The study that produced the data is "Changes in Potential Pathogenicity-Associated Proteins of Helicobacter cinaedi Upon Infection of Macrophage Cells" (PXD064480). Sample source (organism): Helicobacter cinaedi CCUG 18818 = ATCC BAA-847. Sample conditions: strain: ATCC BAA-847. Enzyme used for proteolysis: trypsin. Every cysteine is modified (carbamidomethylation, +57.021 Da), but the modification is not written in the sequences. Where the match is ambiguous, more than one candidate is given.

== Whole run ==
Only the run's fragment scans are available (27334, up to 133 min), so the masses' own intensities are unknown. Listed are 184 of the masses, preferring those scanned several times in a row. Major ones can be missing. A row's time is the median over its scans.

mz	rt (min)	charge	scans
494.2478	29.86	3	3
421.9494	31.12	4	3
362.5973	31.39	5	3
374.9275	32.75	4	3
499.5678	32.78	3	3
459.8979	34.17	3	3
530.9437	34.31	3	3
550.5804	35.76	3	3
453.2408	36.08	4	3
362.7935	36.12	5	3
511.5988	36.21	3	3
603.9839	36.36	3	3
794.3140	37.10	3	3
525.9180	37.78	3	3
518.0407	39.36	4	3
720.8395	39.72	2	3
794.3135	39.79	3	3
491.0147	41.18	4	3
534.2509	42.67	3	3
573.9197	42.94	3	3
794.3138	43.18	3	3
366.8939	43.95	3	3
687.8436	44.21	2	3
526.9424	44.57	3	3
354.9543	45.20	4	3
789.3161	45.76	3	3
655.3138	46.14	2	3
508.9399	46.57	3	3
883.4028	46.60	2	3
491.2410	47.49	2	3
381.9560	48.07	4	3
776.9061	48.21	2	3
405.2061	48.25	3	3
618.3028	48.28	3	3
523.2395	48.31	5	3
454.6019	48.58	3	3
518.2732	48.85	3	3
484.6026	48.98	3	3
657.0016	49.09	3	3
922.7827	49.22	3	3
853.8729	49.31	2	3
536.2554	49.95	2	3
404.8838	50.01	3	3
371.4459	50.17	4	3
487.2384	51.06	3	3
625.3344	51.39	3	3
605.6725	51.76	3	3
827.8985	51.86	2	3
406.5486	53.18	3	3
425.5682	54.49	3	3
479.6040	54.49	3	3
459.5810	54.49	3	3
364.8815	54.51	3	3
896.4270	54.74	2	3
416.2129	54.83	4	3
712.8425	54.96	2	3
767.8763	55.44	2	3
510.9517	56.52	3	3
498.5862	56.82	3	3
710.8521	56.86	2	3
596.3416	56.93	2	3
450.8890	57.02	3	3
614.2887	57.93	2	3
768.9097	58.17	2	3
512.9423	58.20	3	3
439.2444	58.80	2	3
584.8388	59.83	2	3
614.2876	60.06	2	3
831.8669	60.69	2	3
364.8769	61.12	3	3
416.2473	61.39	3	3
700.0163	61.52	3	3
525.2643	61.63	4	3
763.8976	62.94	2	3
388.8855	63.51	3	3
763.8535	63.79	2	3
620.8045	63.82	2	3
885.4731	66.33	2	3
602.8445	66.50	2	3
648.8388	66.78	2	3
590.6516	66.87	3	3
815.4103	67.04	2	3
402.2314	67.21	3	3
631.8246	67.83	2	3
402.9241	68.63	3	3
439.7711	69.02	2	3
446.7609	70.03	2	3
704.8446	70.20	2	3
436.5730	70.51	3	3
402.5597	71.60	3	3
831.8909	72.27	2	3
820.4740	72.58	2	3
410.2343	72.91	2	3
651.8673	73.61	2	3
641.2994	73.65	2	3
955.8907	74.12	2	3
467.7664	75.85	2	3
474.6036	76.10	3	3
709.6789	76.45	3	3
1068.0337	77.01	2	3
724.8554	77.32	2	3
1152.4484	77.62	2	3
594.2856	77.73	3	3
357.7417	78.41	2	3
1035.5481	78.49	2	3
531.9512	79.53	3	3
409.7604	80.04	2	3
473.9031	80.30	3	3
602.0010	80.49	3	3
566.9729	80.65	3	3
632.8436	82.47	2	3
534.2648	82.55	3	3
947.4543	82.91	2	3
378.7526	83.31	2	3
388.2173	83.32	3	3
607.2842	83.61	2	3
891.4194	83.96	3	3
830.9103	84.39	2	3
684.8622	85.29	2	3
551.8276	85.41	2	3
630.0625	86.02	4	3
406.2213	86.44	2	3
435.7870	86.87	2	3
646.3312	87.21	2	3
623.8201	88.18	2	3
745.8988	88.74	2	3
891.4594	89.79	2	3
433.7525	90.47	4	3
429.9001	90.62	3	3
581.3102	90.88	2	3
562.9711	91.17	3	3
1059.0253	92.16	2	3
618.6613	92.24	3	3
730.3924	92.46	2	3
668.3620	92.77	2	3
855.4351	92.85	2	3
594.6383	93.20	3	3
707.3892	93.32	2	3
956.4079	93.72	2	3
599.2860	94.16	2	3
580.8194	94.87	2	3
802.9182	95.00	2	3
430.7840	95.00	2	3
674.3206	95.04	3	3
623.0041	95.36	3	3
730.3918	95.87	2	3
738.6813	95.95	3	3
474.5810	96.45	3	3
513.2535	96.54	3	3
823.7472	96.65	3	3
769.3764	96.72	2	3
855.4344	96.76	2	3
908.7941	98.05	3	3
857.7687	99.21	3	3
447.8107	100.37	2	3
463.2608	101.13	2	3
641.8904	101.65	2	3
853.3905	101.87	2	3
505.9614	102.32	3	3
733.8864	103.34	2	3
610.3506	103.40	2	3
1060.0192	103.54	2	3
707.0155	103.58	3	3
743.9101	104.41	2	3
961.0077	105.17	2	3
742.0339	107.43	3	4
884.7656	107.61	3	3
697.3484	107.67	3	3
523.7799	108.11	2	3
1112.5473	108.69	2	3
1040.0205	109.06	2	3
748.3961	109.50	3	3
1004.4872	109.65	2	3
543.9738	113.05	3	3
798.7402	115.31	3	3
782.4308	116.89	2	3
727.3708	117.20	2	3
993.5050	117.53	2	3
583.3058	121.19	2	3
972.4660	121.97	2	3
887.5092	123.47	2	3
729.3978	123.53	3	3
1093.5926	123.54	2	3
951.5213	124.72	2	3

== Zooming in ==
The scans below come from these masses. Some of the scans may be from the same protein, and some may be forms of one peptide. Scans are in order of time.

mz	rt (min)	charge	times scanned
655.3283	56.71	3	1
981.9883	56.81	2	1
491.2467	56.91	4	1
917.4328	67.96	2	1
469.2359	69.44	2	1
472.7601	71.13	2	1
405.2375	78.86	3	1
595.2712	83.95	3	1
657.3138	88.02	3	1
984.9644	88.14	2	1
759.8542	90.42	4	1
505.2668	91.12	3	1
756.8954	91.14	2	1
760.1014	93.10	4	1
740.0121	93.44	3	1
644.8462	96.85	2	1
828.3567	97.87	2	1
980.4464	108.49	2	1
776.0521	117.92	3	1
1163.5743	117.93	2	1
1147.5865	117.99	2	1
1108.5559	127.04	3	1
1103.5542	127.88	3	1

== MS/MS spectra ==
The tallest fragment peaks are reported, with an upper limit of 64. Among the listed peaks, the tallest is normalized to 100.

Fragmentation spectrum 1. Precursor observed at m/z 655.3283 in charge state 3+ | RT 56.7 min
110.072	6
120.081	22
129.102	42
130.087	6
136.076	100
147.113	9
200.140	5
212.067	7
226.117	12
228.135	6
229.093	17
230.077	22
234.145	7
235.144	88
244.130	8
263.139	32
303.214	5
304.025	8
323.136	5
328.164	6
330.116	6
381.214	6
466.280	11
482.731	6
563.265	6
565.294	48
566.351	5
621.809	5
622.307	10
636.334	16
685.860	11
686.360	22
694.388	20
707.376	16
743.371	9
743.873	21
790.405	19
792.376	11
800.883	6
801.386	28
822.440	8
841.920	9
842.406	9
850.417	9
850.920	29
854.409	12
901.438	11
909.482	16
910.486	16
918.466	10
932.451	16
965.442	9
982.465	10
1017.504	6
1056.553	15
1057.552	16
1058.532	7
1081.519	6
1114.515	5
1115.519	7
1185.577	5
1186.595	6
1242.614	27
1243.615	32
First choice: VYVDDKGEFSQEVYRK isolated at M+2
How sure: 99%
Source protein: Peptidyl-prolyl cis-trans isomerase D (HCBAA847_1903, A0AAI8MKC3)
Annotated peaks:
ion	m/z
immonium F	120.081
y1-H2O	129.102
y1-NH3	130.087
immonium Y	136.076
y1	147.113
a2	235.144
DK internal	244.130
b2	263.139
y2	303.214
y3	466.280
y10++	621.809
y10++ isotope	622.307
y11++	685.860
y11++ isotope	686.360
y5	694.388
y12++	743.371
y12++ isotope	743.873
y13-NH3++	792.376
y13++	800.883
y13++ isotope	801.386
y6	822.440
y14++	850.417
y14++ isotope	850.920
y7	909.482
y7 isotope	910.486
y8	1056.553
y8 isotope	1057.552
y9	1185.577
y10	1242.614
y10 isotope	1243.615

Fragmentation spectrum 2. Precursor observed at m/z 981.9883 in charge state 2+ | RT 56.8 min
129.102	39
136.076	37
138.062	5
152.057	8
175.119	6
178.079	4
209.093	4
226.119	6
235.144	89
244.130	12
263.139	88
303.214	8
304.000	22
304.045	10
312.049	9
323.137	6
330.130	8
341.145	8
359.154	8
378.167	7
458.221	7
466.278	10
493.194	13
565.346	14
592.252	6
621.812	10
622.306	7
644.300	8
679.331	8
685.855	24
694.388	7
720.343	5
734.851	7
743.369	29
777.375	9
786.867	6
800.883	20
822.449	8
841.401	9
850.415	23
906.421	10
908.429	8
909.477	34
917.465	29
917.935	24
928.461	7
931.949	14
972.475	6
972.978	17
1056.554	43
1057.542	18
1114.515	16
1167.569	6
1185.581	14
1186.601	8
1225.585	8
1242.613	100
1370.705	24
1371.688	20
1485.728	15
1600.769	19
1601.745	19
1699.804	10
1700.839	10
First choice: VYVDDKGEFSQEVYRK isolated at M+1
How sure: 99%
Source protein: Peptidyl-prolyl cis-trans isomerase D (HCBAA847_1903, A0AAI8MKC3)
Annotated peaks:
ion	m/z
y1-H2O	129.102
immonium Y	136.076
a2	235.144
DK internal	244.130
b2	263.139
y2	303.214
VDD internal	330.130
DDK internal	359.154
YVD internal	378.167
VDDK internal	458.221
y3	466.278
YVDD internal	493.194
y4	565.346
b5	592.252
y10++	621.812
y11++	685.855
y5	694.388
y12-NH3++	734.851
y12++	743.369
b7	777.375
y13++	800.883
y6	822.449
y14-H2O++	841.401
y14++	850.415
b8	906.421
b15++	908.429
y7	909.477
y15++	931.949
precursor-H2O++	972.475
precursor-NH3++	972.978
y8	1056.554
y9-H2O	1167.569
y9	1185.581
y10-NH3	1225.585
y10	1242.613
y11	1370.705
y12	1485.728
y13	1600.769
y14	1699.804

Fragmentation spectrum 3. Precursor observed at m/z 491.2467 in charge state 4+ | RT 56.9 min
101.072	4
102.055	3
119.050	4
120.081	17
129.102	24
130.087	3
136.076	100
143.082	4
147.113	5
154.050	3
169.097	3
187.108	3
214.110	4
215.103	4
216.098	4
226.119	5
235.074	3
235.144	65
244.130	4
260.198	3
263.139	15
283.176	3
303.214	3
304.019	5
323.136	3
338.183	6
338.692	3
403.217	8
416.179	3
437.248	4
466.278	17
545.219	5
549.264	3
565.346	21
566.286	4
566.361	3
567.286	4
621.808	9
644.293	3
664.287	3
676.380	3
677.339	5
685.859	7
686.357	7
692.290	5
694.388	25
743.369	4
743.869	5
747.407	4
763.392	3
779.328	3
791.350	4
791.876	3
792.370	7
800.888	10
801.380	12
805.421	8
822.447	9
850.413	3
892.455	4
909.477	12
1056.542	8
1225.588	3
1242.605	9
First choice: VYVDDKGEFSQEVYRK
How sure: 99%
Source protein: Peptidyl-prolyl cis-trans isomerase D (HCBAA847_1903, A0AAI8MKC3)
Annotated peaks:
ion	m/z
immonium Q	101.072
immonium E	102.055
immonium F	120.081
y1-H2O	129.102
y1-NH3	130.087
immonium Y	136.076
y1	147.113
VD-CO internal	187.108
VD internal	215.103
SQ internal	216.098
a2	235.144
DK internal	244.130
b2	263.139
y4++	283.176
y2	303.214
y5-H2O++	338.692
y6-NH3++	403.217
DDKG internal	416.179
y3	466.278
y4	565.346
y14+++	567.286
y10++	621.808
y5-H2O	676.380
y11-NH3++	677.339
y11++	685.859
y11++ isotope	686.357
y5	694.388
y12++	743.369
y12++ isotope	743.869
y13-H2O++	791.876
y13-NH3++	792.370
y13++	800.888
y6-NH3	805.421
y6	822.447
y14++	850.413
y7-NH3	892.455
y7	909.477
y8	1056.542
y10-NH3	1225.588
y10	1242.605

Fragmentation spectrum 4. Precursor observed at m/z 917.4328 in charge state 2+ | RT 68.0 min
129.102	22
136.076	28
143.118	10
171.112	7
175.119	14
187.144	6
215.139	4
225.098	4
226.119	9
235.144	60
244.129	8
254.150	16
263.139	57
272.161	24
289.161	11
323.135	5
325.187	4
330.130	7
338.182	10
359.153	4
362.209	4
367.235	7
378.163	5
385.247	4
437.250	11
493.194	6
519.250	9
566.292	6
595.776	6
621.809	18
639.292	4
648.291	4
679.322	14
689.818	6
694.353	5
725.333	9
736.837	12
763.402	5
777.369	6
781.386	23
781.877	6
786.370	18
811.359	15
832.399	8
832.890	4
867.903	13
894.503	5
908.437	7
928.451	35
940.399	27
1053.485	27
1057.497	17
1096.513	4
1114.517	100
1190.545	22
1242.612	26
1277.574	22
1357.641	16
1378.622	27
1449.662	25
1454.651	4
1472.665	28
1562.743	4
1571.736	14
Relative to scan 3, the neutral mass is about 128.11 Da lighter. Recurring here: scan 3's b2. Shifted by that mass: scan 3's y4 to 437.250 (y3 here), y5 to 566.292 (y4 here), y6 to 694.353 (y5 here), y7 to 781.386 (y6 here), y8 to 928.451 (y7 here).
First choice: VYVDDKGEFSQEVYR
How sure: 99%
Source protein: Peptidyl-prolyl cis-trans isomerase D (HCBAA847_1903, A0AAI8MKC3)
Annotated peaks:
ion	m/z
immonium Y	136.076
y1	175.119
a2	235.144
DK internal	244.129
b2	263.139
VDD internal	330.130
y2	338.182
DDK internal	359.153
b3	362.209
YVD internal	378.163
y3	437.250
YVDD internal	493.194
y4	566.292
y10++	621.809
y11++	679.322
y5	694.353
y12++	736.837
y6	781.386
y13++	786.370
y14++	867.903
precursor-H2O++	908.437
y7	928.451
b9	1053.485
y8	1057.497
y9-H2O	1096.513
y9	1114.517
y10	1242.612
y11	1357.641
y12-H2O	1454.651
y12	1472.665
y13	1571.736
Looks chimeric with: GITIATSHIEYETENR (2+, m/z 917.45): b2 171.112, b3 272.161, y2 289.161, b4 385.247, y4 519.250, y5 648.291, y6 811.359, b9 894.503, y7 940.399, y9 1190.545, y10 1277.574, y11 1378.622, y12 1449.662, y13 1562.743

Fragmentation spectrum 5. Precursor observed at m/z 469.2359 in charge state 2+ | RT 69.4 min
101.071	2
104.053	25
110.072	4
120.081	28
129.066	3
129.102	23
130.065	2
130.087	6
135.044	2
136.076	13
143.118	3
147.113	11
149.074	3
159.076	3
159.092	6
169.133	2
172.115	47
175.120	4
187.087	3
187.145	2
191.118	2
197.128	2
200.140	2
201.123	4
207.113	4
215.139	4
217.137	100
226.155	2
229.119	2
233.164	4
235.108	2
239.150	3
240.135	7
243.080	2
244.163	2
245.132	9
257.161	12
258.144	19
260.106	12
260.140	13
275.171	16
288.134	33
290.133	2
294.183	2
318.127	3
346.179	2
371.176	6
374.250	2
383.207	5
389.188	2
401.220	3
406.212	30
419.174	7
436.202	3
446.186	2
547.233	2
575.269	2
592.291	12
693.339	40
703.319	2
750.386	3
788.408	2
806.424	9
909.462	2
First choice: MITWMQK
How sure: 99%
Source protein: Peptidyl-prolyl cis-trans isomerase D (HCBAA847_1903, A0AAI8MKC3)
Annotated peaks:
ion	m/z
immonium Q	101.071
immonium M	104.053
y1-H2O	129.102
y1-NH3	130.087
y1	147.113
immonium W	159.092
IT-CO internal	187.145
IT-H2O internal	197.128
IT internal	215.139
a2	217.137
b2	245.132
y2-H2O	257.161
y2-NH3	258.144
MQ internal	260.106
y2	275.171
y4-NH3++	288.134
WM-CO internal	290.133
WM internal	318.127
b3	346.179
ITW-H2O internal	383.207
y3-NH3	389.188
ITW internal	401.220
y3	406.212
TWM internal	419.174
WMQ internal	446.186
TWMQ internal	547.233
y4-NH3	575.269
y4	592.291
y5	693.339
y6-H2O	788.408
y6	806.424

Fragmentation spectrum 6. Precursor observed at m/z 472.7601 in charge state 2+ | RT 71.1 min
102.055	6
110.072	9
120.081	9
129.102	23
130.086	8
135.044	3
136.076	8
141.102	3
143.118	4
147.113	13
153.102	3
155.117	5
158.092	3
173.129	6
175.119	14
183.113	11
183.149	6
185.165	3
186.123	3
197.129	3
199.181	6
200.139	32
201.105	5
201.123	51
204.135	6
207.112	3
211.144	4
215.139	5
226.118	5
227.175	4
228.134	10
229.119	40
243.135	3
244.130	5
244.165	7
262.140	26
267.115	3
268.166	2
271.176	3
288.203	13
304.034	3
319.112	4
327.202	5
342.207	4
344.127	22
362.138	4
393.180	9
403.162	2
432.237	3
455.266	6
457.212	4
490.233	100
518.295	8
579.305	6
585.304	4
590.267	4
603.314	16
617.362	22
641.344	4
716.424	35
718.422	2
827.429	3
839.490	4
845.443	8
First choice: VEILPMDK
How sure: 99%
Source protein: Peptidyl-prolyl cis-trans isomerase D (HCBAA847_1903, A0AAI8MKC3)
Annotated peaks:
ion	m/z
immonium E	102.055
y1-H2O	129.102
y1-NH3	130.086
y1	147.113
LP-CO internal	183.149
IL-CO internal	199.181
a2	201.123
LP internal	211.144
EI-CO internal	215.139
IL internal	227.175
b2	229.119
EI internal	243.135
y2-H2O	244.130
y2	262.140
PMD internal	344.127
y3	393.180
ILPM internal	455.266
LPMD internal	457.212
y4	490.233
y5-H2O	585.304
y5	603.314
y7-H2O	827.429
y7	845.443

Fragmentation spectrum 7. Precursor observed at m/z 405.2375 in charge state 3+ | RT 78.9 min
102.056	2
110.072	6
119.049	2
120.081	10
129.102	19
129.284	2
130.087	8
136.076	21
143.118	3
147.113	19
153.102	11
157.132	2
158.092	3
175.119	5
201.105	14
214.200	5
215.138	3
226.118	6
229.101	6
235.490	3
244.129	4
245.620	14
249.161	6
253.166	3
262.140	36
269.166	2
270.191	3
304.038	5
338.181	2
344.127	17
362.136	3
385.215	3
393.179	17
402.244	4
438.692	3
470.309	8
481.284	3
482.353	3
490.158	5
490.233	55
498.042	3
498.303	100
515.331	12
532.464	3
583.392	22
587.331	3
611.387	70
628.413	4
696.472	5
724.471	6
Compared with scan 6, this peptide measures about 269.19 Da heavier. Shared peaks include scan 6's y1, y2, y3 and y4. Moved by the same mass: scan 6's b2 to 498.303 (b4 here).
First choice: LRVEILPMDK
How sure: 99%
Source protein: Peptidyl-prolyl cis-trans isomerase D (HCBAA847_1903, A0AAI8MKC3)
Annotated peaks:
ion	m/z
immonium E	102.056
y1-H2O	129.102
y1-NH3	130.087
y1	147.113
PM-CO internal	201.105
PM internal	229.101
y2-H2O	244.129
y4++	245.620
b2-NH3	253.166
y2	262.140
b2	270.191
PMD internal	344.127
y3	393.179
a4	470.309
y4	490.233
b4	498.303
a5	583.392
b5	611.387
a6	696.472
b6	724.471

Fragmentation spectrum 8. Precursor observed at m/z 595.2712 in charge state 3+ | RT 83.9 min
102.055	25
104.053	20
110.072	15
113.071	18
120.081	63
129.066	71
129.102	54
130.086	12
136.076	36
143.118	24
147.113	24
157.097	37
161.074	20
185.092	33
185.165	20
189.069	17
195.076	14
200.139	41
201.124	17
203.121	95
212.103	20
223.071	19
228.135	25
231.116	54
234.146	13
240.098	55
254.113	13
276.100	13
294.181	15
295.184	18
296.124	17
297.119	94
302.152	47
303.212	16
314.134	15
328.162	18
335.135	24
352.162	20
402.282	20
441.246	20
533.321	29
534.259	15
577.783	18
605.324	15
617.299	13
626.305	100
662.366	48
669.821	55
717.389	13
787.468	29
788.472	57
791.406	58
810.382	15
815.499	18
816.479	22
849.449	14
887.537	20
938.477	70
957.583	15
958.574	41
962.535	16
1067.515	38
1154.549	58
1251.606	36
First choice: EQGMSPSEFEEMVRK
How sure: 99%
Source protein: Peptidyl-prolyl cis-trans isomerase D (HCBAA847_1903, A0AAI8MKC3)
Annotated peaks:
ion	m/z
a1	102.055
immonium M	104.053
immonium F	120.081
y1-H2O	129.102
y1-NH3	130.086
y1	147.113
SP-CO internal	157.097
GM-CO internal	161.074
SP internal	185.092
GM internal	189.069
MV-CO internal	203.121
MV internal	231.116
b2-H2O	240.098
GMS internal	276.100
PSE-H2O internal	296.124
b3-H2O	297.119
y2	303.212
PSE internal	314.134
y3	402.282
y4	533.321
y8++	534.259
y9++	577.783
y10-H2O++	617.299
y10++	626.305
y5	662.366
y11++	669.821
y6	791.406
y7	938.477
y8	1067.515
y9	1154.549
y10	1251.606

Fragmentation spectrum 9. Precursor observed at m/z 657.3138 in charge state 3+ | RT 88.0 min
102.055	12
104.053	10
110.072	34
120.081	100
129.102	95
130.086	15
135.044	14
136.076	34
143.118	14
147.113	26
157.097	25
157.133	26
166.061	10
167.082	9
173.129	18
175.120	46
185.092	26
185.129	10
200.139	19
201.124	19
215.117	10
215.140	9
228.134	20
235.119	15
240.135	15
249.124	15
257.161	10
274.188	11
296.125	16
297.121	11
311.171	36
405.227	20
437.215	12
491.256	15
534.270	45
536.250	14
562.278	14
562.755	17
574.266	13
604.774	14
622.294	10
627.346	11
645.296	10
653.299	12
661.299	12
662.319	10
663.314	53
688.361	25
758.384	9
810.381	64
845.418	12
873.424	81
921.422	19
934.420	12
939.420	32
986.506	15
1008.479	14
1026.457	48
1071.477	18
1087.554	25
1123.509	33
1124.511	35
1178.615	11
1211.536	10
First choice: ALKEQGMSPSEFEEMVR isolated at M+2
How sure: 99%
Source protein: Peptidyl-prolyl cis-trans isomerase D (HCBAA847_1903, A0AAI8MKC3)
Annotated peaks:
ion	m/z
immonium E	102.055
immonium M	104.053
immonium F	120.081
a2	157.133
y1	175.120
b2	185.129
y2-NH3	257.161
y2	274.188
y3	405.227
y4	534.270
b6	627.346
y5-H2O	645.296
y5	663.314
b7	758.384
y6	810.381
b8	845.418
y7-H2O	921.422
y7	939.420
y8	1026.457
y9	1123.509
y9 isotope	1124.511

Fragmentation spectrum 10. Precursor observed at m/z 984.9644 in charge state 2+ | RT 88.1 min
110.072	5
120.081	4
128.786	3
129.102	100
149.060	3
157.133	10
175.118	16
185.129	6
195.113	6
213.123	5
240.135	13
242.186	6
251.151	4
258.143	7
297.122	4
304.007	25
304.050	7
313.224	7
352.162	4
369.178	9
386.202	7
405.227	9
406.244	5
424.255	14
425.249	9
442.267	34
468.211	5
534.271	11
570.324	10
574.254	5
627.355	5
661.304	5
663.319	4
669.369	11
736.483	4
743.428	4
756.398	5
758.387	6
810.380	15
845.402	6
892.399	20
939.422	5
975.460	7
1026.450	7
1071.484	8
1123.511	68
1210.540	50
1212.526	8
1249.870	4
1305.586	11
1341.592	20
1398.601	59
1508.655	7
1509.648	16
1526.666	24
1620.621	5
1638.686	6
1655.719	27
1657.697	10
First choice: ALKEQGMSPSEFEEMVR isolated at M+1
How sure: 99%
Source protein: Peptidyl-prolyl cis-trans isomerase D (HCBAA847_1903, A0AAI8MKC3)
Annotated peaks:
ion	m/z
immonium F	120.081
a2	157.133
y1	175.118
b2	185.129
KE-H2O internal	240.135
LK internal	242.186
KE internal	258.143
b3	313.224
KEQ internal	386.202
y3	405.227
b4-H2O	424.255
b4	442.267
y4	534.271
b5	570.324
b6	627.355
y5	663.319
b7	758.387
y6	810.380
y15++	892.399
y7	939.422
precursor-H2O++	975.460
y8	1026.450
y9	1123.511
y10	1210.540
y11	1341.592
y12	1398.601
y13-H2O	1508.655
y13-NH3	1509.648
y13	1526.666
y14-NH3	1638.686
y14	1655.719

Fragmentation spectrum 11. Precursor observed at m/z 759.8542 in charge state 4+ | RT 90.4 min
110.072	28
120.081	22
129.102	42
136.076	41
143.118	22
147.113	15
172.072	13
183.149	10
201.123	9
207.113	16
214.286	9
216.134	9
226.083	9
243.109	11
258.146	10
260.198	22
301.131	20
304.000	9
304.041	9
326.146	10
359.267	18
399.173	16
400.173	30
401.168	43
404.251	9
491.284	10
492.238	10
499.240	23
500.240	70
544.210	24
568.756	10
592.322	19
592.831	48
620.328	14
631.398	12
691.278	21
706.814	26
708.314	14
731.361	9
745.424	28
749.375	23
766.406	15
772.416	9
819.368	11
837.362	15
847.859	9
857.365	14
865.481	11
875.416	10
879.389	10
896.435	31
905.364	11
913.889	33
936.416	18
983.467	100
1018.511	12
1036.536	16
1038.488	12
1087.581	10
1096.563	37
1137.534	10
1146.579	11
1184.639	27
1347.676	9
First choice: HYQDFKSDYLDENGNLLSFEESKEK isolated at M+1
How sure: 98%
Source protein: Peptidyl-prolyl cis-trans isomerase D (HCBAA847_1903, A0AAI8MKC3)
Annotated peaks:
ion	m/z
immonium H	110.072
immonium F	120.081
y1-H2O	129.102
immonium Y	136.076
y1	147.113
NG internal	172.072
LS internal	201.123
KS internal	216.134
y2-H2O	258.146
b2	301.131
y3	404.251
y4	491.284
y8++	492.238
b4	544.210
y5	620.328
b5	691.278
b11++	706.814
y6-H2O	731.361
y6	749.375
b6	819.368
b14-H2O++	847.859
y7	896.435
b15-NH3++	905.364
b15++	913.889
y8	983.467
y9	1096.563

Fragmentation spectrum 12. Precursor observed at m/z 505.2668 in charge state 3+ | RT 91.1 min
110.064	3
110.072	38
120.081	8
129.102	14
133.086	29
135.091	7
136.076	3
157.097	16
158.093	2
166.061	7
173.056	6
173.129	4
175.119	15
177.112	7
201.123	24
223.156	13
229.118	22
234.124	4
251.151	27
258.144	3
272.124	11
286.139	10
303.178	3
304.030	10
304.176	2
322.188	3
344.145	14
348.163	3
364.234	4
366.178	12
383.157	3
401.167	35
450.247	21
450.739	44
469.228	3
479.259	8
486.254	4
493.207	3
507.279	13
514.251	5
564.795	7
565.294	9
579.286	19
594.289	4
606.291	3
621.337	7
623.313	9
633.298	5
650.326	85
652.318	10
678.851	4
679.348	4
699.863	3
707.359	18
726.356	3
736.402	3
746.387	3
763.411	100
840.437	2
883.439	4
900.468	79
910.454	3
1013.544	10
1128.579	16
First choice: VGDIDIHLAEFQR isolated at M+1
How sure: 99%
Source protein: Peptidyl-prolyl cis-trans isomerase D (HCBAA847_1903, A0AAI8MKC3)
Annotated peaks:
ion	m/z
immonium H	110.072
immonium F	120.081
a2	129.102
b2	157.097
y1-NH3	158.093
GD internal	173.056
y1	175.119
DI-CO internal	201.123
IH-CO internal	223.156
DI internal	229.118
IH internal	251.151
b3	272.124
GDI internal	286.139
y2	303.178
HLA internal	322.188
DID internal	344.145
IHL internal	364.234
DIH internal	366.178
GDID internal	401.167
y3	450.247
y7++	450.739
IDIH internal	479.259
y8++	507.279
y9++	564.795
y9++ isotope	565.294
y4	579.286
y10++	621.337
y5-NH3	633.298
y5	650.326
y11++	678.851
y11++ isotope	679.348
y12++	707.359
y6-NH3	746.387
y6	763.411
y7-NH3	883.439
y7	900.468
y8	1013.544
y9	1128.579

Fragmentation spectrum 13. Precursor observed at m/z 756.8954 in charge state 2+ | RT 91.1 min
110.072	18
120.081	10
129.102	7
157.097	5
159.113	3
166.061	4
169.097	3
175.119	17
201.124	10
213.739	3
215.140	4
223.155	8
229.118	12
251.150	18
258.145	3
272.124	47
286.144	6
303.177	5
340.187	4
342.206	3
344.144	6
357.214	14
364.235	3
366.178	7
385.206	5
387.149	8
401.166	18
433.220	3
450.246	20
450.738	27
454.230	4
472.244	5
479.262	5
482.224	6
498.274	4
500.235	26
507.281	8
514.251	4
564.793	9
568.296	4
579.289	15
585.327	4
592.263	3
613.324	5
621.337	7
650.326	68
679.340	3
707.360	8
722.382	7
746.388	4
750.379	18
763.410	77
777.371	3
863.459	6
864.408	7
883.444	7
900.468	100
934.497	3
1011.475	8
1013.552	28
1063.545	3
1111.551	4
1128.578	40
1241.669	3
First choice: VGDIDIHLAEFQR
How sure: 99%
Source protein: Peptidyl-prolyl cis-trans isomerase D (HCBAA847_1903, A0AAI8MKC3)
Annotated peaks:
ion	m/z
immonium H	110.072
immonium F	120.081
a2	129.102
b2	157.097
y1	175.119
DI-CO internal	201.124
IH-CO internal	223.155
DI internal	229.118
IH internal	251.150
b3	272.124
y2	303.177
DID internal	344.144
a4	357.214
IHL internal	364.235
DIH internal	366.178
b4	385.206
GDID internal	401.166
y3-NH3	433.220
y3	450.246
y7++	450.738
a5	472.244
IDIH internal	479.262
b5-H2O	482.224
y8-H2O++	498.274
b5	500.235
y8++	507.281
y9++	564.793
y4	579.289
a6	585.327
b6	613.324
y10++	621.337
y5	650.326
y12++	707.360
a7	722.382
y6-NH3	746.388
b7	750.379
y6	763.410
b8	863.459
y7-NH3	883.444
y7	900.468
b9	934.497
y8	1013.552
b10	1063.545
y9-NH3	1111.551
y9	1128.578
y10	1241.669

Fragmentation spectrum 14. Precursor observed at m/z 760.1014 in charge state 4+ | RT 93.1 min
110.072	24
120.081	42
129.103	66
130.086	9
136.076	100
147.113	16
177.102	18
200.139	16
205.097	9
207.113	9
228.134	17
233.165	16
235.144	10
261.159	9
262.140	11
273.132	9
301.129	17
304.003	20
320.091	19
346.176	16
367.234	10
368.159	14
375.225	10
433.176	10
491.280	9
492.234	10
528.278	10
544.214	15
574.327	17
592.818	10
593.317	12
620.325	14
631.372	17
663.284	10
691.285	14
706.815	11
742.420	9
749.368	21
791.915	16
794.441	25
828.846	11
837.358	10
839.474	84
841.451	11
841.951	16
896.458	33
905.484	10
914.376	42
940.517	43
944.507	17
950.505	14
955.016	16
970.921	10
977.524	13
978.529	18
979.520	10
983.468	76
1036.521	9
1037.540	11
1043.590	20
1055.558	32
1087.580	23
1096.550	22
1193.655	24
First choice: HYQDFKSDYLDEN[Deamidated]GNLLSFEESKEK isolated at M+1
How sure: 85%
Other possibilities: something unlisted, probability 15%
Source protein: Peptidyl-prolyl cis-trans isomerase D (HCBAA847_1903, A0AAI8MKC3)
Annotated peaks:
ion	m/z
immonium H	110.072
immonium F	120.081
y1-H2O	129.103
y1-NH3	130.086
immonium Y	136.076
y1	147.113
a2	273.132
b2	301.129
y4	491.280
y8++	492.234
b4	544.214
y5	620.325
a5	663.284
b5	691.285
b11++	706.815
y6	749.368
b13++	828.846
b15++	914.376
b16++	970.921
y8	983.468
y9	1096.550

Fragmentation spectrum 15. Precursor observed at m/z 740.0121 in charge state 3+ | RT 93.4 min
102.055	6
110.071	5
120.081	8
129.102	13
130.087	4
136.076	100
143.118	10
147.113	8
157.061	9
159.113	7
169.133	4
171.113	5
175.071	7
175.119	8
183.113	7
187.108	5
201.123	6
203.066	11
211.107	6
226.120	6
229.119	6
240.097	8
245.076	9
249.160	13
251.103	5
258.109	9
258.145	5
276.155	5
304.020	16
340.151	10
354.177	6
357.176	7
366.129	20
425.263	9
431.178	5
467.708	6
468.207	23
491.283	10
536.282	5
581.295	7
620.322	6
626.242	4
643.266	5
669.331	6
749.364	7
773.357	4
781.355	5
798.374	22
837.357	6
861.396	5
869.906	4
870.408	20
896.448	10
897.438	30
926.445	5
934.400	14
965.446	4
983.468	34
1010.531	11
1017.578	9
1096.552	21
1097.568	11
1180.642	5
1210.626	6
First choice: SDYLDENGNLLSFEESKEK isolated at M+1
How sure: 98%
Source protein: Peptidyl-prolyl cis-trans isomerase D (HCBAA847_1903, A0AAI8MKC3)
Annotated peaks:
ion	m/z
immonium E	102.055
immonium F	120.081
y1-H2O	129.102
y1-NH3	130.087
immonium Y	136.076
y1	147.113
a2	175.071
LS-H2O internal	183.113
LS internal	201.123
b2	203.066
LD internal	229.119
DE internal	245.076
y2-H2O	258.145
y2	276.155
b3	366.129
y4	491.283
y5	620.322
y6	749.364
y15-NH3++	861.396
y15++	869.906
y15++ isotope	870.408
y16++	926.445
y8-H2O	965.446
y8	983.468
y9	1096.552

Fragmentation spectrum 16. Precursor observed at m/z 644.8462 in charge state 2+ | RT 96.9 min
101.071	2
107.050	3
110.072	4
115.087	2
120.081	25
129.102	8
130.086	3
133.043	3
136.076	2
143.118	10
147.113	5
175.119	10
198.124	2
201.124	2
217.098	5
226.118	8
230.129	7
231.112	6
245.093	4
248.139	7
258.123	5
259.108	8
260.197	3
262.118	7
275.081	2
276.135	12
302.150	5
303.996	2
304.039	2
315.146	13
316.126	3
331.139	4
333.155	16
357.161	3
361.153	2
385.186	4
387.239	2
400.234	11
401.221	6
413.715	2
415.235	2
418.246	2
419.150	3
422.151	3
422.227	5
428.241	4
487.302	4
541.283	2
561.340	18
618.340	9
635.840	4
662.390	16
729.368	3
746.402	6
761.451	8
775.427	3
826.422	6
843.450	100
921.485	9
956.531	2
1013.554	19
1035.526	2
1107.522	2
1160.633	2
First choice: QFGIPQMALQR
How sure: 99%
Source protein: Peptidyl-prolyl cis-trans isomerase D (HCBAA847_1903, A0AAI8MKC3)
Annotated peaks:
ion	m/z
a1	101.071
immonium F	120.081
y1	175.119
PQ-CO internal	198.124
PQ internal	226.118
a2	248.139
b2-H2O	258.123
b2-NH3	259.108
b2	276.135
b3-H2O	315.146
b3-NH3	316.126
b3	333.155
PQM internal	357.161
y7-NH3++	413.715
FGIP internal	415.235
y7++	422.227
y4	487.302
PQMAL internal	541.283
y5	618.340
precursor-H2O++	635.840
y6-NH3	729.368
y6	746.402
y7-NH3	826.422
y7	843.450
y8	956.531
y9	1013.554
y10	1160.633

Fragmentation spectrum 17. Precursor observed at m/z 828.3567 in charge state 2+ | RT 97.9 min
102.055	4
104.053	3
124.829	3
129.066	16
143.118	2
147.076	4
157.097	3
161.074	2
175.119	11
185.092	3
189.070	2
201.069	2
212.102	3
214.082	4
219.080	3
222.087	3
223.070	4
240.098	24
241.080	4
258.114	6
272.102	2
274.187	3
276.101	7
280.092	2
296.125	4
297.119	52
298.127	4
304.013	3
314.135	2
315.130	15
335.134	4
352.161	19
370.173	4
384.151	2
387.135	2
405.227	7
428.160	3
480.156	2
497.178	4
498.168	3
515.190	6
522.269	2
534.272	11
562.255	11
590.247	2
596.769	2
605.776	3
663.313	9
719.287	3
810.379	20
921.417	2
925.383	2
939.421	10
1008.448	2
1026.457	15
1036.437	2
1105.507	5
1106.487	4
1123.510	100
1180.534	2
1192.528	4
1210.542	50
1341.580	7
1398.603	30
Compared with scan 8, this peptide measures about 128.09 Da lighter. Shifted by that mass: that scan's y2 to 175.119 (y1 here), y3 to 274.187 (y2 here), y4 to 405.227 (y3 here), y5 to 534.272 (y4 here), y6 to 663.313 (y5 here).
First choice: EQGMSPSEFEEMVR
How sure: 99%
Source protein: Peptidyl-prolyl cis-trans isomerase D (HCBAA847_1903, A0AAI8MKC3)
Annotated peaks:
ion	m/z
a1	102.055
immonium M	104.053
SP-CO internal	157.097
GM-CO internal	161.074
y1	175.119
SP internal	185.092
GM internal	189.070
MS-H2O internal	201.069
MS internal	219.080
b2-H2O	240.098
b2-NH3	241.080
y2	274.187
GMS internal	276.101
PSE-H2O internal	296.125
b3-H2O	297.119
PSE internal	314.135
b3	315.130
y3	405.227
b4-H2O	428.160
b5-H2O	515.190
y4	534.272
y9++	562.255
PSEFE internal	590.247
y10-H2O++	596.769
y10++	605.776
y5	663.313
PSEFEE internal	719.287
y6	810.379
y7-H2O	921.417
y7	939.421
y8-H2O	1008.448
y8	1026.457
y9-H2O	1105.507
y9-NH3	1106.487
y9	1123.510
y10-H2O	1192.528
y10	1210.542
y11	1341.580
y12	1398.603

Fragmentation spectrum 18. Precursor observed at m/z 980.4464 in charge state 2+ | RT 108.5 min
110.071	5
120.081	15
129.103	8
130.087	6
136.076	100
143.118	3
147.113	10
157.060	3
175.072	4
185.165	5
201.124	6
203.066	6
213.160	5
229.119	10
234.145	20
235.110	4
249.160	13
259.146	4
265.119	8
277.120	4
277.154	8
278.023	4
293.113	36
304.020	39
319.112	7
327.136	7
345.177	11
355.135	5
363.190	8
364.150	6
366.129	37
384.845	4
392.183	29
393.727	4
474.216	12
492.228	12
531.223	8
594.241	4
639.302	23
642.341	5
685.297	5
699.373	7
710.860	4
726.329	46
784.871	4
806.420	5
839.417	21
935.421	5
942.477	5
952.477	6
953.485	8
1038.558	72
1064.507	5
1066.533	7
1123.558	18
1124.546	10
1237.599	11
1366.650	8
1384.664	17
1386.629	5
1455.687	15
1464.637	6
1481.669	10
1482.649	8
First choice: SDYLDENGNLLSFEESK
How sure: 99%
Source protein: Peptidyl-prolyl cis-trans isomerase D (HCBAA847_1903, A0AAI8MKC3)
Annotated peaks:
ion	m/z
immonium F	120.081
y1-H2O	129.103
y1-NH3	130.087
immonium Y	136.076
y1	147.113
a2	175.072
LS internal	201.124
b2	203.066
LD internal	229.119
y2	234.145
SF internal	235.110
YL-CO internal	249.160
FE internal	277.120
YL internal	277.154
y3-H2O	345.177
y3	363.190
SFE internal	364.150
b3	366.129
DYL internal	392.183
y4-H2O	474.216
y4	492.228
b5	594.241
y5	639.302
y6	726.329
y7	839.417
y9	1066.533
y10	1123.558
y11	1237.599
y12	1366.650
y13-NH3	1464.637
y13	1481.669

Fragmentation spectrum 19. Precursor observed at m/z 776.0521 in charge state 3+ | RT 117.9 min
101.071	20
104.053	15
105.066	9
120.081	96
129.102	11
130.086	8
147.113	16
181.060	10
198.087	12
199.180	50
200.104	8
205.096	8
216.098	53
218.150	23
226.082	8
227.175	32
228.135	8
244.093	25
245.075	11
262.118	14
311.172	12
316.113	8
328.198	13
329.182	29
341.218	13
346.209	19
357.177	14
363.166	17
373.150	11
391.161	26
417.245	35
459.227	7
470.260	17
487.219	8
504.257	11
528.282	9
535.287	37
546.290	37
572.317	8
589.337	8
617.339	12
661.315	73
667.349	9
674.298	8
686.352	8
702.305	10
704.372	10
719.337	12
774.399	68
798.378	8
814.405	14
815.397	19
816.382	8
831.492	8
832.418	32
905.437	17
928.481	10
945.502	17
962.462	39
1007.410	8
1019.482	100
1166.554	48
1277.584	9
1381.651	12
First choice: ILNEFSQISQFGGMLDEAQAK
How sure: 99%
Source protein: Peptidyl-prolyl cis-trans isomerase D (HCBAA847_1903, A0AAI8MKC3)
Annotated peaks:
ion	m/z
immonium Q	101.071
immonium M	104.053
immonium F	120.081
y1-H2O	129.102
y1-NH3	130.086
y1	147.113
SQ-H2O internal	198.087
a2	199.180
AQ internal	200.104
FG internal	205.096
SQ internal	216.098
y2	218.150
NE-H2O internal	226.082
b2	227.175
LN internal	228.135
NE internal	244.093
DE internal	245.075
FGG internal	262.118
DEA internal	316.113
y3-H2O	328.198
y3-NH3	329.182
b3	341.218
y3	346.209
LNE internal	357.177
FSQ internal	363.166
NEF-H2O internal	373.150
NEF internal	391.161
y4	417.245
b4	470.260
y5-H2O	528.282
y5	546.290
y6	661.315
b6-H2O	686.352
y7	774.399
b7-H2O	814.405
b7-NH3	815.397
b7	832.418
y8	905.437
b8-NH3	928.481
b8	945.502
y9	962.462
y10	1019.482
y11	1166.554
y12-NH3	1277.584
y13	1381.651

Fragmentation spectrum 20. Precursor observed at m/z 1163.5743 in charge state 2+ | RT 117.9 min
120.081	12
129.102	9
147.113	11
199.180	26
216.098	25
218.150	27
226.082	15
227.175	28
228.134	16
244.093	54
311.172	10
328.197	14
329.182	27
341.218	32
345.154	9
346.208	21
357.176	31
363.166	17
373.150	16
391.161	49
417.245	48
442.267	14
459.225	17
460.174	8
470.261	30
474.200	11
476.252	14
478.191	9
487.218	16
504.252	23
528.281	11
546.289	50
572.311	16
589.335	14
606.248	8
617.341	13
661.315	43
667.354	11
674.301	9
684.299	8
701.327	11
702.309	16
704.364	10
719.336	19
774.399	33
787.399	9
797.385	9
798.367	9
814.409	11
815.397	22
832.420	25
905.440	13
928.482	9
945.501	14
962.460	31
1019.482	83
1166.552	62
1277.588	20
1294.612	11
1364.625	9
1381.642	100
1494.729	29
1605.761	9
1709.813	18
Same neutral mass as scan 19, in a different charge state and at about the same time. Recurring here: that scan's y5, y6, y7, y8, y9, y10, y11 and y13.
First choice: ILNEFSQISQFGGMLDEAQAK
How sure: 99%
Source protein: Peptidyl-prolyl cis-trans isomerase D (HCBAA847_1903, A0AAI8MKC3)
Annotated peaks:
ion	m/z
immonium F	120.081
y1-H2O	129.102
y1	147.113
a2	199.180
SQ internal	216.098
y2	218.150
NE-H2O internal	226.082
b2	227.175
LN internal	228.134
NE internal	244.093
y3-H2O	328.197
y3-NH3	329.182
b3	341.218
FSQ-H2O internal	345.154
y3	346.208
LNE internal	357.176
FSQ internal	363.166
NEF-H2O internal	373.150
NEF internal	391.161
y4	417.245
a4	442.267
b4	470.261
FSQI internal	476.252
NEFS internal	478.191
y5-H2O	528.281
y5	546.289
y6	661.315
b6	704.364
y7	774.399
b7-H2O	814.409
b7-NH3	815.397
b7	832.420
y8	905.440
b8-NH3	928.482
b8	945.501
y9	962.460
y10	1019.482
y11	1166.552
y12-NH3	1277.588
y12	1294.612
y13-NH3	1364.625
y13	1381.642
y14	1494.729
y15-NH3	1605.761
y16	1709.813

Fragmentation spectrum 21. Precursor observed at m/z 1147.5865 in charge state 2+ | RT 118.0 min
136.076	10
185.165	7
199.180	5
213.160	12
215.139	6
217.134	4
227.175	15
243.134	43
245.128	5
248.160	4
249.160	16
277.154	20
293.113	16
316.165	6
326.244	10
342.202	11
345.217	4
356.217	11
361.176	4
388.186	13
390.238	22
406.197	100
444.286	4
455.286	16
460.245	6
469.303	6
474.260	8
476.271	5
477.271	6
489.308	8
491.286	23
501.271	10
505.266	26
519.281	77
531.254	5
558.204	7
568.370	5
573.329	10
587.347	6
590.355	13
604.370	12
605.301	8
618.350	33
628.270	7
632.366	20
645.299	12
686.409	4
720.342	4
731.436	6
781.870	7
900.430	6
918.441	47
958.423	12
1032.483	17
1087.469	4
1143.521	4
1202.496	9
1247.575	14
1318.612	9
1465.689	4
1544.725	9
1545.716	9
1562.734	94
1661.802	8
First choice: IEYILVPFASQNPTDEDLTK isolated at M+1
How sure: 99%
Source protein: Peptidyl-prolyl cis-trans isomerase D (HCBAA847_1903, A0AAI8MKC3)
Annotated peaks:
ion	m/z
immonium Y	136.076
LV-CO internal	185.165
IL-CO internal	199.180
LV internal	213.160
a2	215.139
PF-CO internal	217.134
IL internal	227.175
b2	243.134
PF internal	245.128
y2	248.160
YI-CO internal	249.160
YI internal	277.154
EY internal	293.113
PFA internal	316.165
ILV internal	326.244
b3-H2O	388.186
YIL internal	390.238
b3	406.197
y4	476.271
YILV internal	489.308
a4	491.286
b4-H2O	501.271
b4	519.281
PFASQ internal	531.254
PTDED internal	558.204
a5	604.370
b5	632.366
PFASQN internal	645.299
y6	720.342
b6	731.436
y14++	781.870
y8-H2O	900.430
y8	918.441
y9	1032.483
y10-NH3	1143.521
y11	1247.575
y12	1318.612
y13	1465.689
y14-H2O	1544.725
y14-NH3	1545.716
y14	1562.734
y15	1661.802

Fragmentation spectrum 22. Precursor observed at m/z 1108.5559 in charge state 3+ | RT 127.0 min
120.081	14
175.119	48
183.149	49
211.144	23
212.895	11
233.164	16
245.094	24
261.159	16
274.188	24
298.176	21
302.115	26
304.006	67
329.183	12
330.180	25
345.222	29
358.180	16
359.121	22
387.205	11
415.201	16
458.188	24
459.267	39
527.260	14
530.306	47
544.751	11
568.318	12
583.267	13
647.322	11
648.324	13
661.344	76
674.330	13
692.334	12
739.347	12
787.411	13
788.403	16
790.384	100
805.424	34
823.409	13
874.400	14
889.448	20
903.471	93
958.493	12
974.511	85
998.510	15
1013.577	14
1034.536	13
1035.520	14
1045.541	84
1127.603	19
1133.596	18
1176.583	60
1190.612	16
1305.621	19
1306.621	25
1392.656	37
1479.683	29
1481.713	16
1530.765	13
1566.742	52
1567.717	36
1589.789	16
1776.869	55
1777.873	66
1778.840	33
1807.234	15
First choice: LFSVMNITQVGPM[Oxidation]LPISSSEMAALEMANAVR
How sure: 99%
Source protein: Peptidyl-prolyl cis-trans isomerase D (HCBAA847_1903, A0AAI8MKC3)
Annotated peaks:
ion	m/z
immonium F	120.081
y1	175.119
LP-CO internal	183.149
LP internal	211.144
a2	233.164
PM[Oxidation] internal	245.094
b2	261.159
y2	274.188
PIS internal	298.176
GPM[Oxidation] internal	302.115
NIT internal	329.183
b3-H2O	330.180
y3	345.222
PM[Oxidation]L internal	358.180
MAAL internal	387.205
GPM[Oxidation]L internal	415.201
y4	459.267
y5	530.306
PM[Oxidation]LPI internal	568.318
y6	661.344
b6-H2O	674.330
b6	692.334
b7-H2O	787.411
b7-NH3	788.403
y7	790.384
b7	805.424
b8-NH3	889.448
y8	903.471
y9	974.511
b9	1034.536
y10	1045.541
b10	1133.596
y11	1176.583
b11	1190.612
y12	1305.621
y12 isotope	1306.621
y13	1392.656
y14	1479.683
b14-NH3	1530.765
y15	1566.742
y17	1776.869
y17 isotope	1777.873

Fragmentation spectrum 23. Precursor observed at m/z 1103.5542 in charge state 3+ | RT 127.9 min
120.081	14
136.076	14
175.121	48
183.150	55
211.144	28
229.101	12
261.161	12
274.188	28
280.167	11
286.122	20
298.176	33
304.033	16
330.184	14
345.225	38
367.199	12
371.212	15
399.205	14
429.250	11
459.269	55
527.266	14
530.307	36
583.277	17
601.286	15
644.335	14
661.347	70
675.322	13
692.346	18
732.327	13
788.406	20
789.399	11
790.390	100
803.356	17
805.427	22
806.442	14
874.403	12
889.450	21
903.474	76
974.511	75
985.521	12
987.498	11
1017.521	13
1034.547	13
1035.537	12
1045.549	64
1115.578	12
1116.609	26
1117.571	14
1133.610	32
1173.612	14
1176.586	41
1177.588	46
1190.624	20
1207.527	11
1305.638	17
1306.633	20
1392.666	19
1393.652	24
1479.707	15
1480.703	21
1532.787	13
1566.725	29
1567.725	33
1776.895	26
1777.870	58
First choice: LFSVMNITQVGPMLPISSSEMAALEMANAVR isolated at M+1
How sure: 95%
Source protein: Peptidyl-prolyl cis-trans isomerase D (HCBAA847_1903, A0AAI8MKC3)
Annotated peaks:
ion	m/z
immonium F	120.081
y1	175.121
LP-CO internal	183.150
LP internal	211.144
PM internal	229.101
b2	261.161
y2	274.188
PIS-H2O internal	280.167
GPM internal	286.122
PIS internal	298.176
b3-H2O	330.184
y3	345.225
GPML internal	399.205
b4-H2O	429.250
y4	459.269
y5	530.307
PISSSE internal	601.286
y6	661.347
b6-NH3	675.322
b6	692.346
b7-NH3	788.406
y7	790.390
b7	805.427
b8-NH3	889.450
y8	903.474
y9	974.511
y28+++	987.498
b9-NH3	1017.521
b9	1034.547
y10	1045.549
b10	1133.610
b11-NH3	1173.612
y11	1176.586
y11 isotope	1177.588
b11	1190.624
y12	1305.638
y12 isotope	1306.633
y13	1392.666
y14	1479.707
y14 isotope	1480.703
y15	1566.725
y15 isotope	1567.725

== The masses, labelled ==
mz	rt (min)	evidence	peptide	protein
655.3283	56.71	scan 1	VYVDDKGEFSQEVYRK isolated at M+2	Peptidyl-prolyl cis-trans isomerase D (A0AAI8MKC3)
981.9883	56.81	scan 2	VYVDDKGEFSQEVYRK isolated at M+1	Peptidyl-prolyl cis-trans isomerase D (A0AAI8MKC3)
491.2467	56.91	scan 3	VYVDDKGEFSQEVYRK	Peptidyl-prolyl cis-trans isomerase D (A0AAI8MKC3)
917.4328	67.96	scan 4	VYVDDKGEFSQEVYR	Peptidyl-prolyl cis-trans isomerase D (A0AAI8MKC3)
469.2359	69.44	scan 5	MITWMQK	Peptidyl-prolyl cis-trans isomerase D (A0AAI8MKC3)
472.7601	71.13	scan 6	VEILPMDK	Peptidyl-prolyl cis-trans isomerase D (A0AAI8MKC3)
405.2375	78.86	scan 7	LRVEILPMDK	Peptidyl-prolyl cis-trans isomerase D (A0AAI8MKC3)
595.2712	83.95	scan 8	EQGMSPSEFEEMVRK	Peptidyl-prolyl cis-trans isomerase D (A0AAI8MKC3)
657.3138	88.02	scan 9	ALKEQGMSPSEFEEMVR isolated at M+2	Peptidyl-prolyl cis-trans isomerase D (A0AAI8MKC3)
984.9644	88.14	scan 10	ALKEQGMSPSEFEEMVR isolated at M+1	Peptidyl-prolyl cis-trans isomerase D (A0AAI8MKC3)
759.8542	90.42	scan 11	HYQDFKSDYLDENGNLLSFEESKEK isolated at M+1	Peptidyl-prolyl cis-trans isomerase D (A0AAI8MKC3)
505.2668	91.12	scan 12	VGDIDIHLAEFQR isolated at M+1	Peptidyl-prolyl cis-trans isomerase D (A0AAI8MKC3)
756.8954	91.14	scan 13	VGDIDIHLAEFQR	Peptidyl-prolyl cis-trans isomerase D (A0AAI8MKC3)
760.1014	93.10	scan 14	HYQDFKSDYLDEN[Deamidated]GNLLSFEESKEK isolated at M+1	Peptidyl-prolyl cis-trans isomerase D (A0AAI8MKC3)
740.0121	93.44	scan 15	SDYLDENGNLLSFEESKEK isolated at M+1	Peptidyl-prolyl cis-trans isomerase D (A0AAI8MKC3)
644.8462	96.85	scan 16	QFGIPQMALQR	Peptidyl-prolyl cis-trans isomerase D (A0AAI8MKC3)
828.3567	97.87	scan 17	EQGMSPSEFEEMVR	Peptidyl-prolyl cis-trans isomerase D (A0AAI8MKC3)
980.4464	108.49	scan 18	SDYLDENGNLLSFEESK	Peptidyl-prolyl cis-trans isomerase D (A0AAI8MKC3)
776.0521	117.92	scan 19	ILNEFSQISQFGGMLDEAQAK	Peptidyl-prolyl cis-trans isomerase D (A0AAI8MKC3)
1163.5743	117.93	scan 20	ILNEFSQISQFGGMLDEAQAK	Peptidyl-prolyl cis-trans isomerase D (A0AAI8MKC3)
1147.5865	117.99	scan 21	IEYILVPFASQNPTDEDLTK isolated at M+1	Peptidyl-prolyl cis-trans isomerase D (A0AAI8MKC3)
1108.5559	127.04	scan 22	LFSVMNITQVGPM[Oxidation]LPISSSEMAALEMANAVR	Peptidyl-prolyl cis-trans isomerase D (A0AAI8MKC3)
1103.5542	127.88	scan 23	LFSVMNITQVGPMLPISSSEMAALEMANAVR isolated at M+1	Peptidyl-prolyl cis-trans isomerase D (A0AAI8MKC3)

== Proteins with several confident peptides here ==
- Scans 1, 2, 3, 4, 5, 6, 7, 8, 9, 10, 11, 12, 13, 14, 15, 16, 17, 18, 19, 20, 21, 22 and 23: 16 peptides of Peptidyl-prolyl cis-trans isomerase D (HCBAA847_1903, A0AAI8MKC3). These scans cover residues 1-7, 46-58, 63-94, 126-159, 166-196, 199-208 and 237-281 of its 496 residues.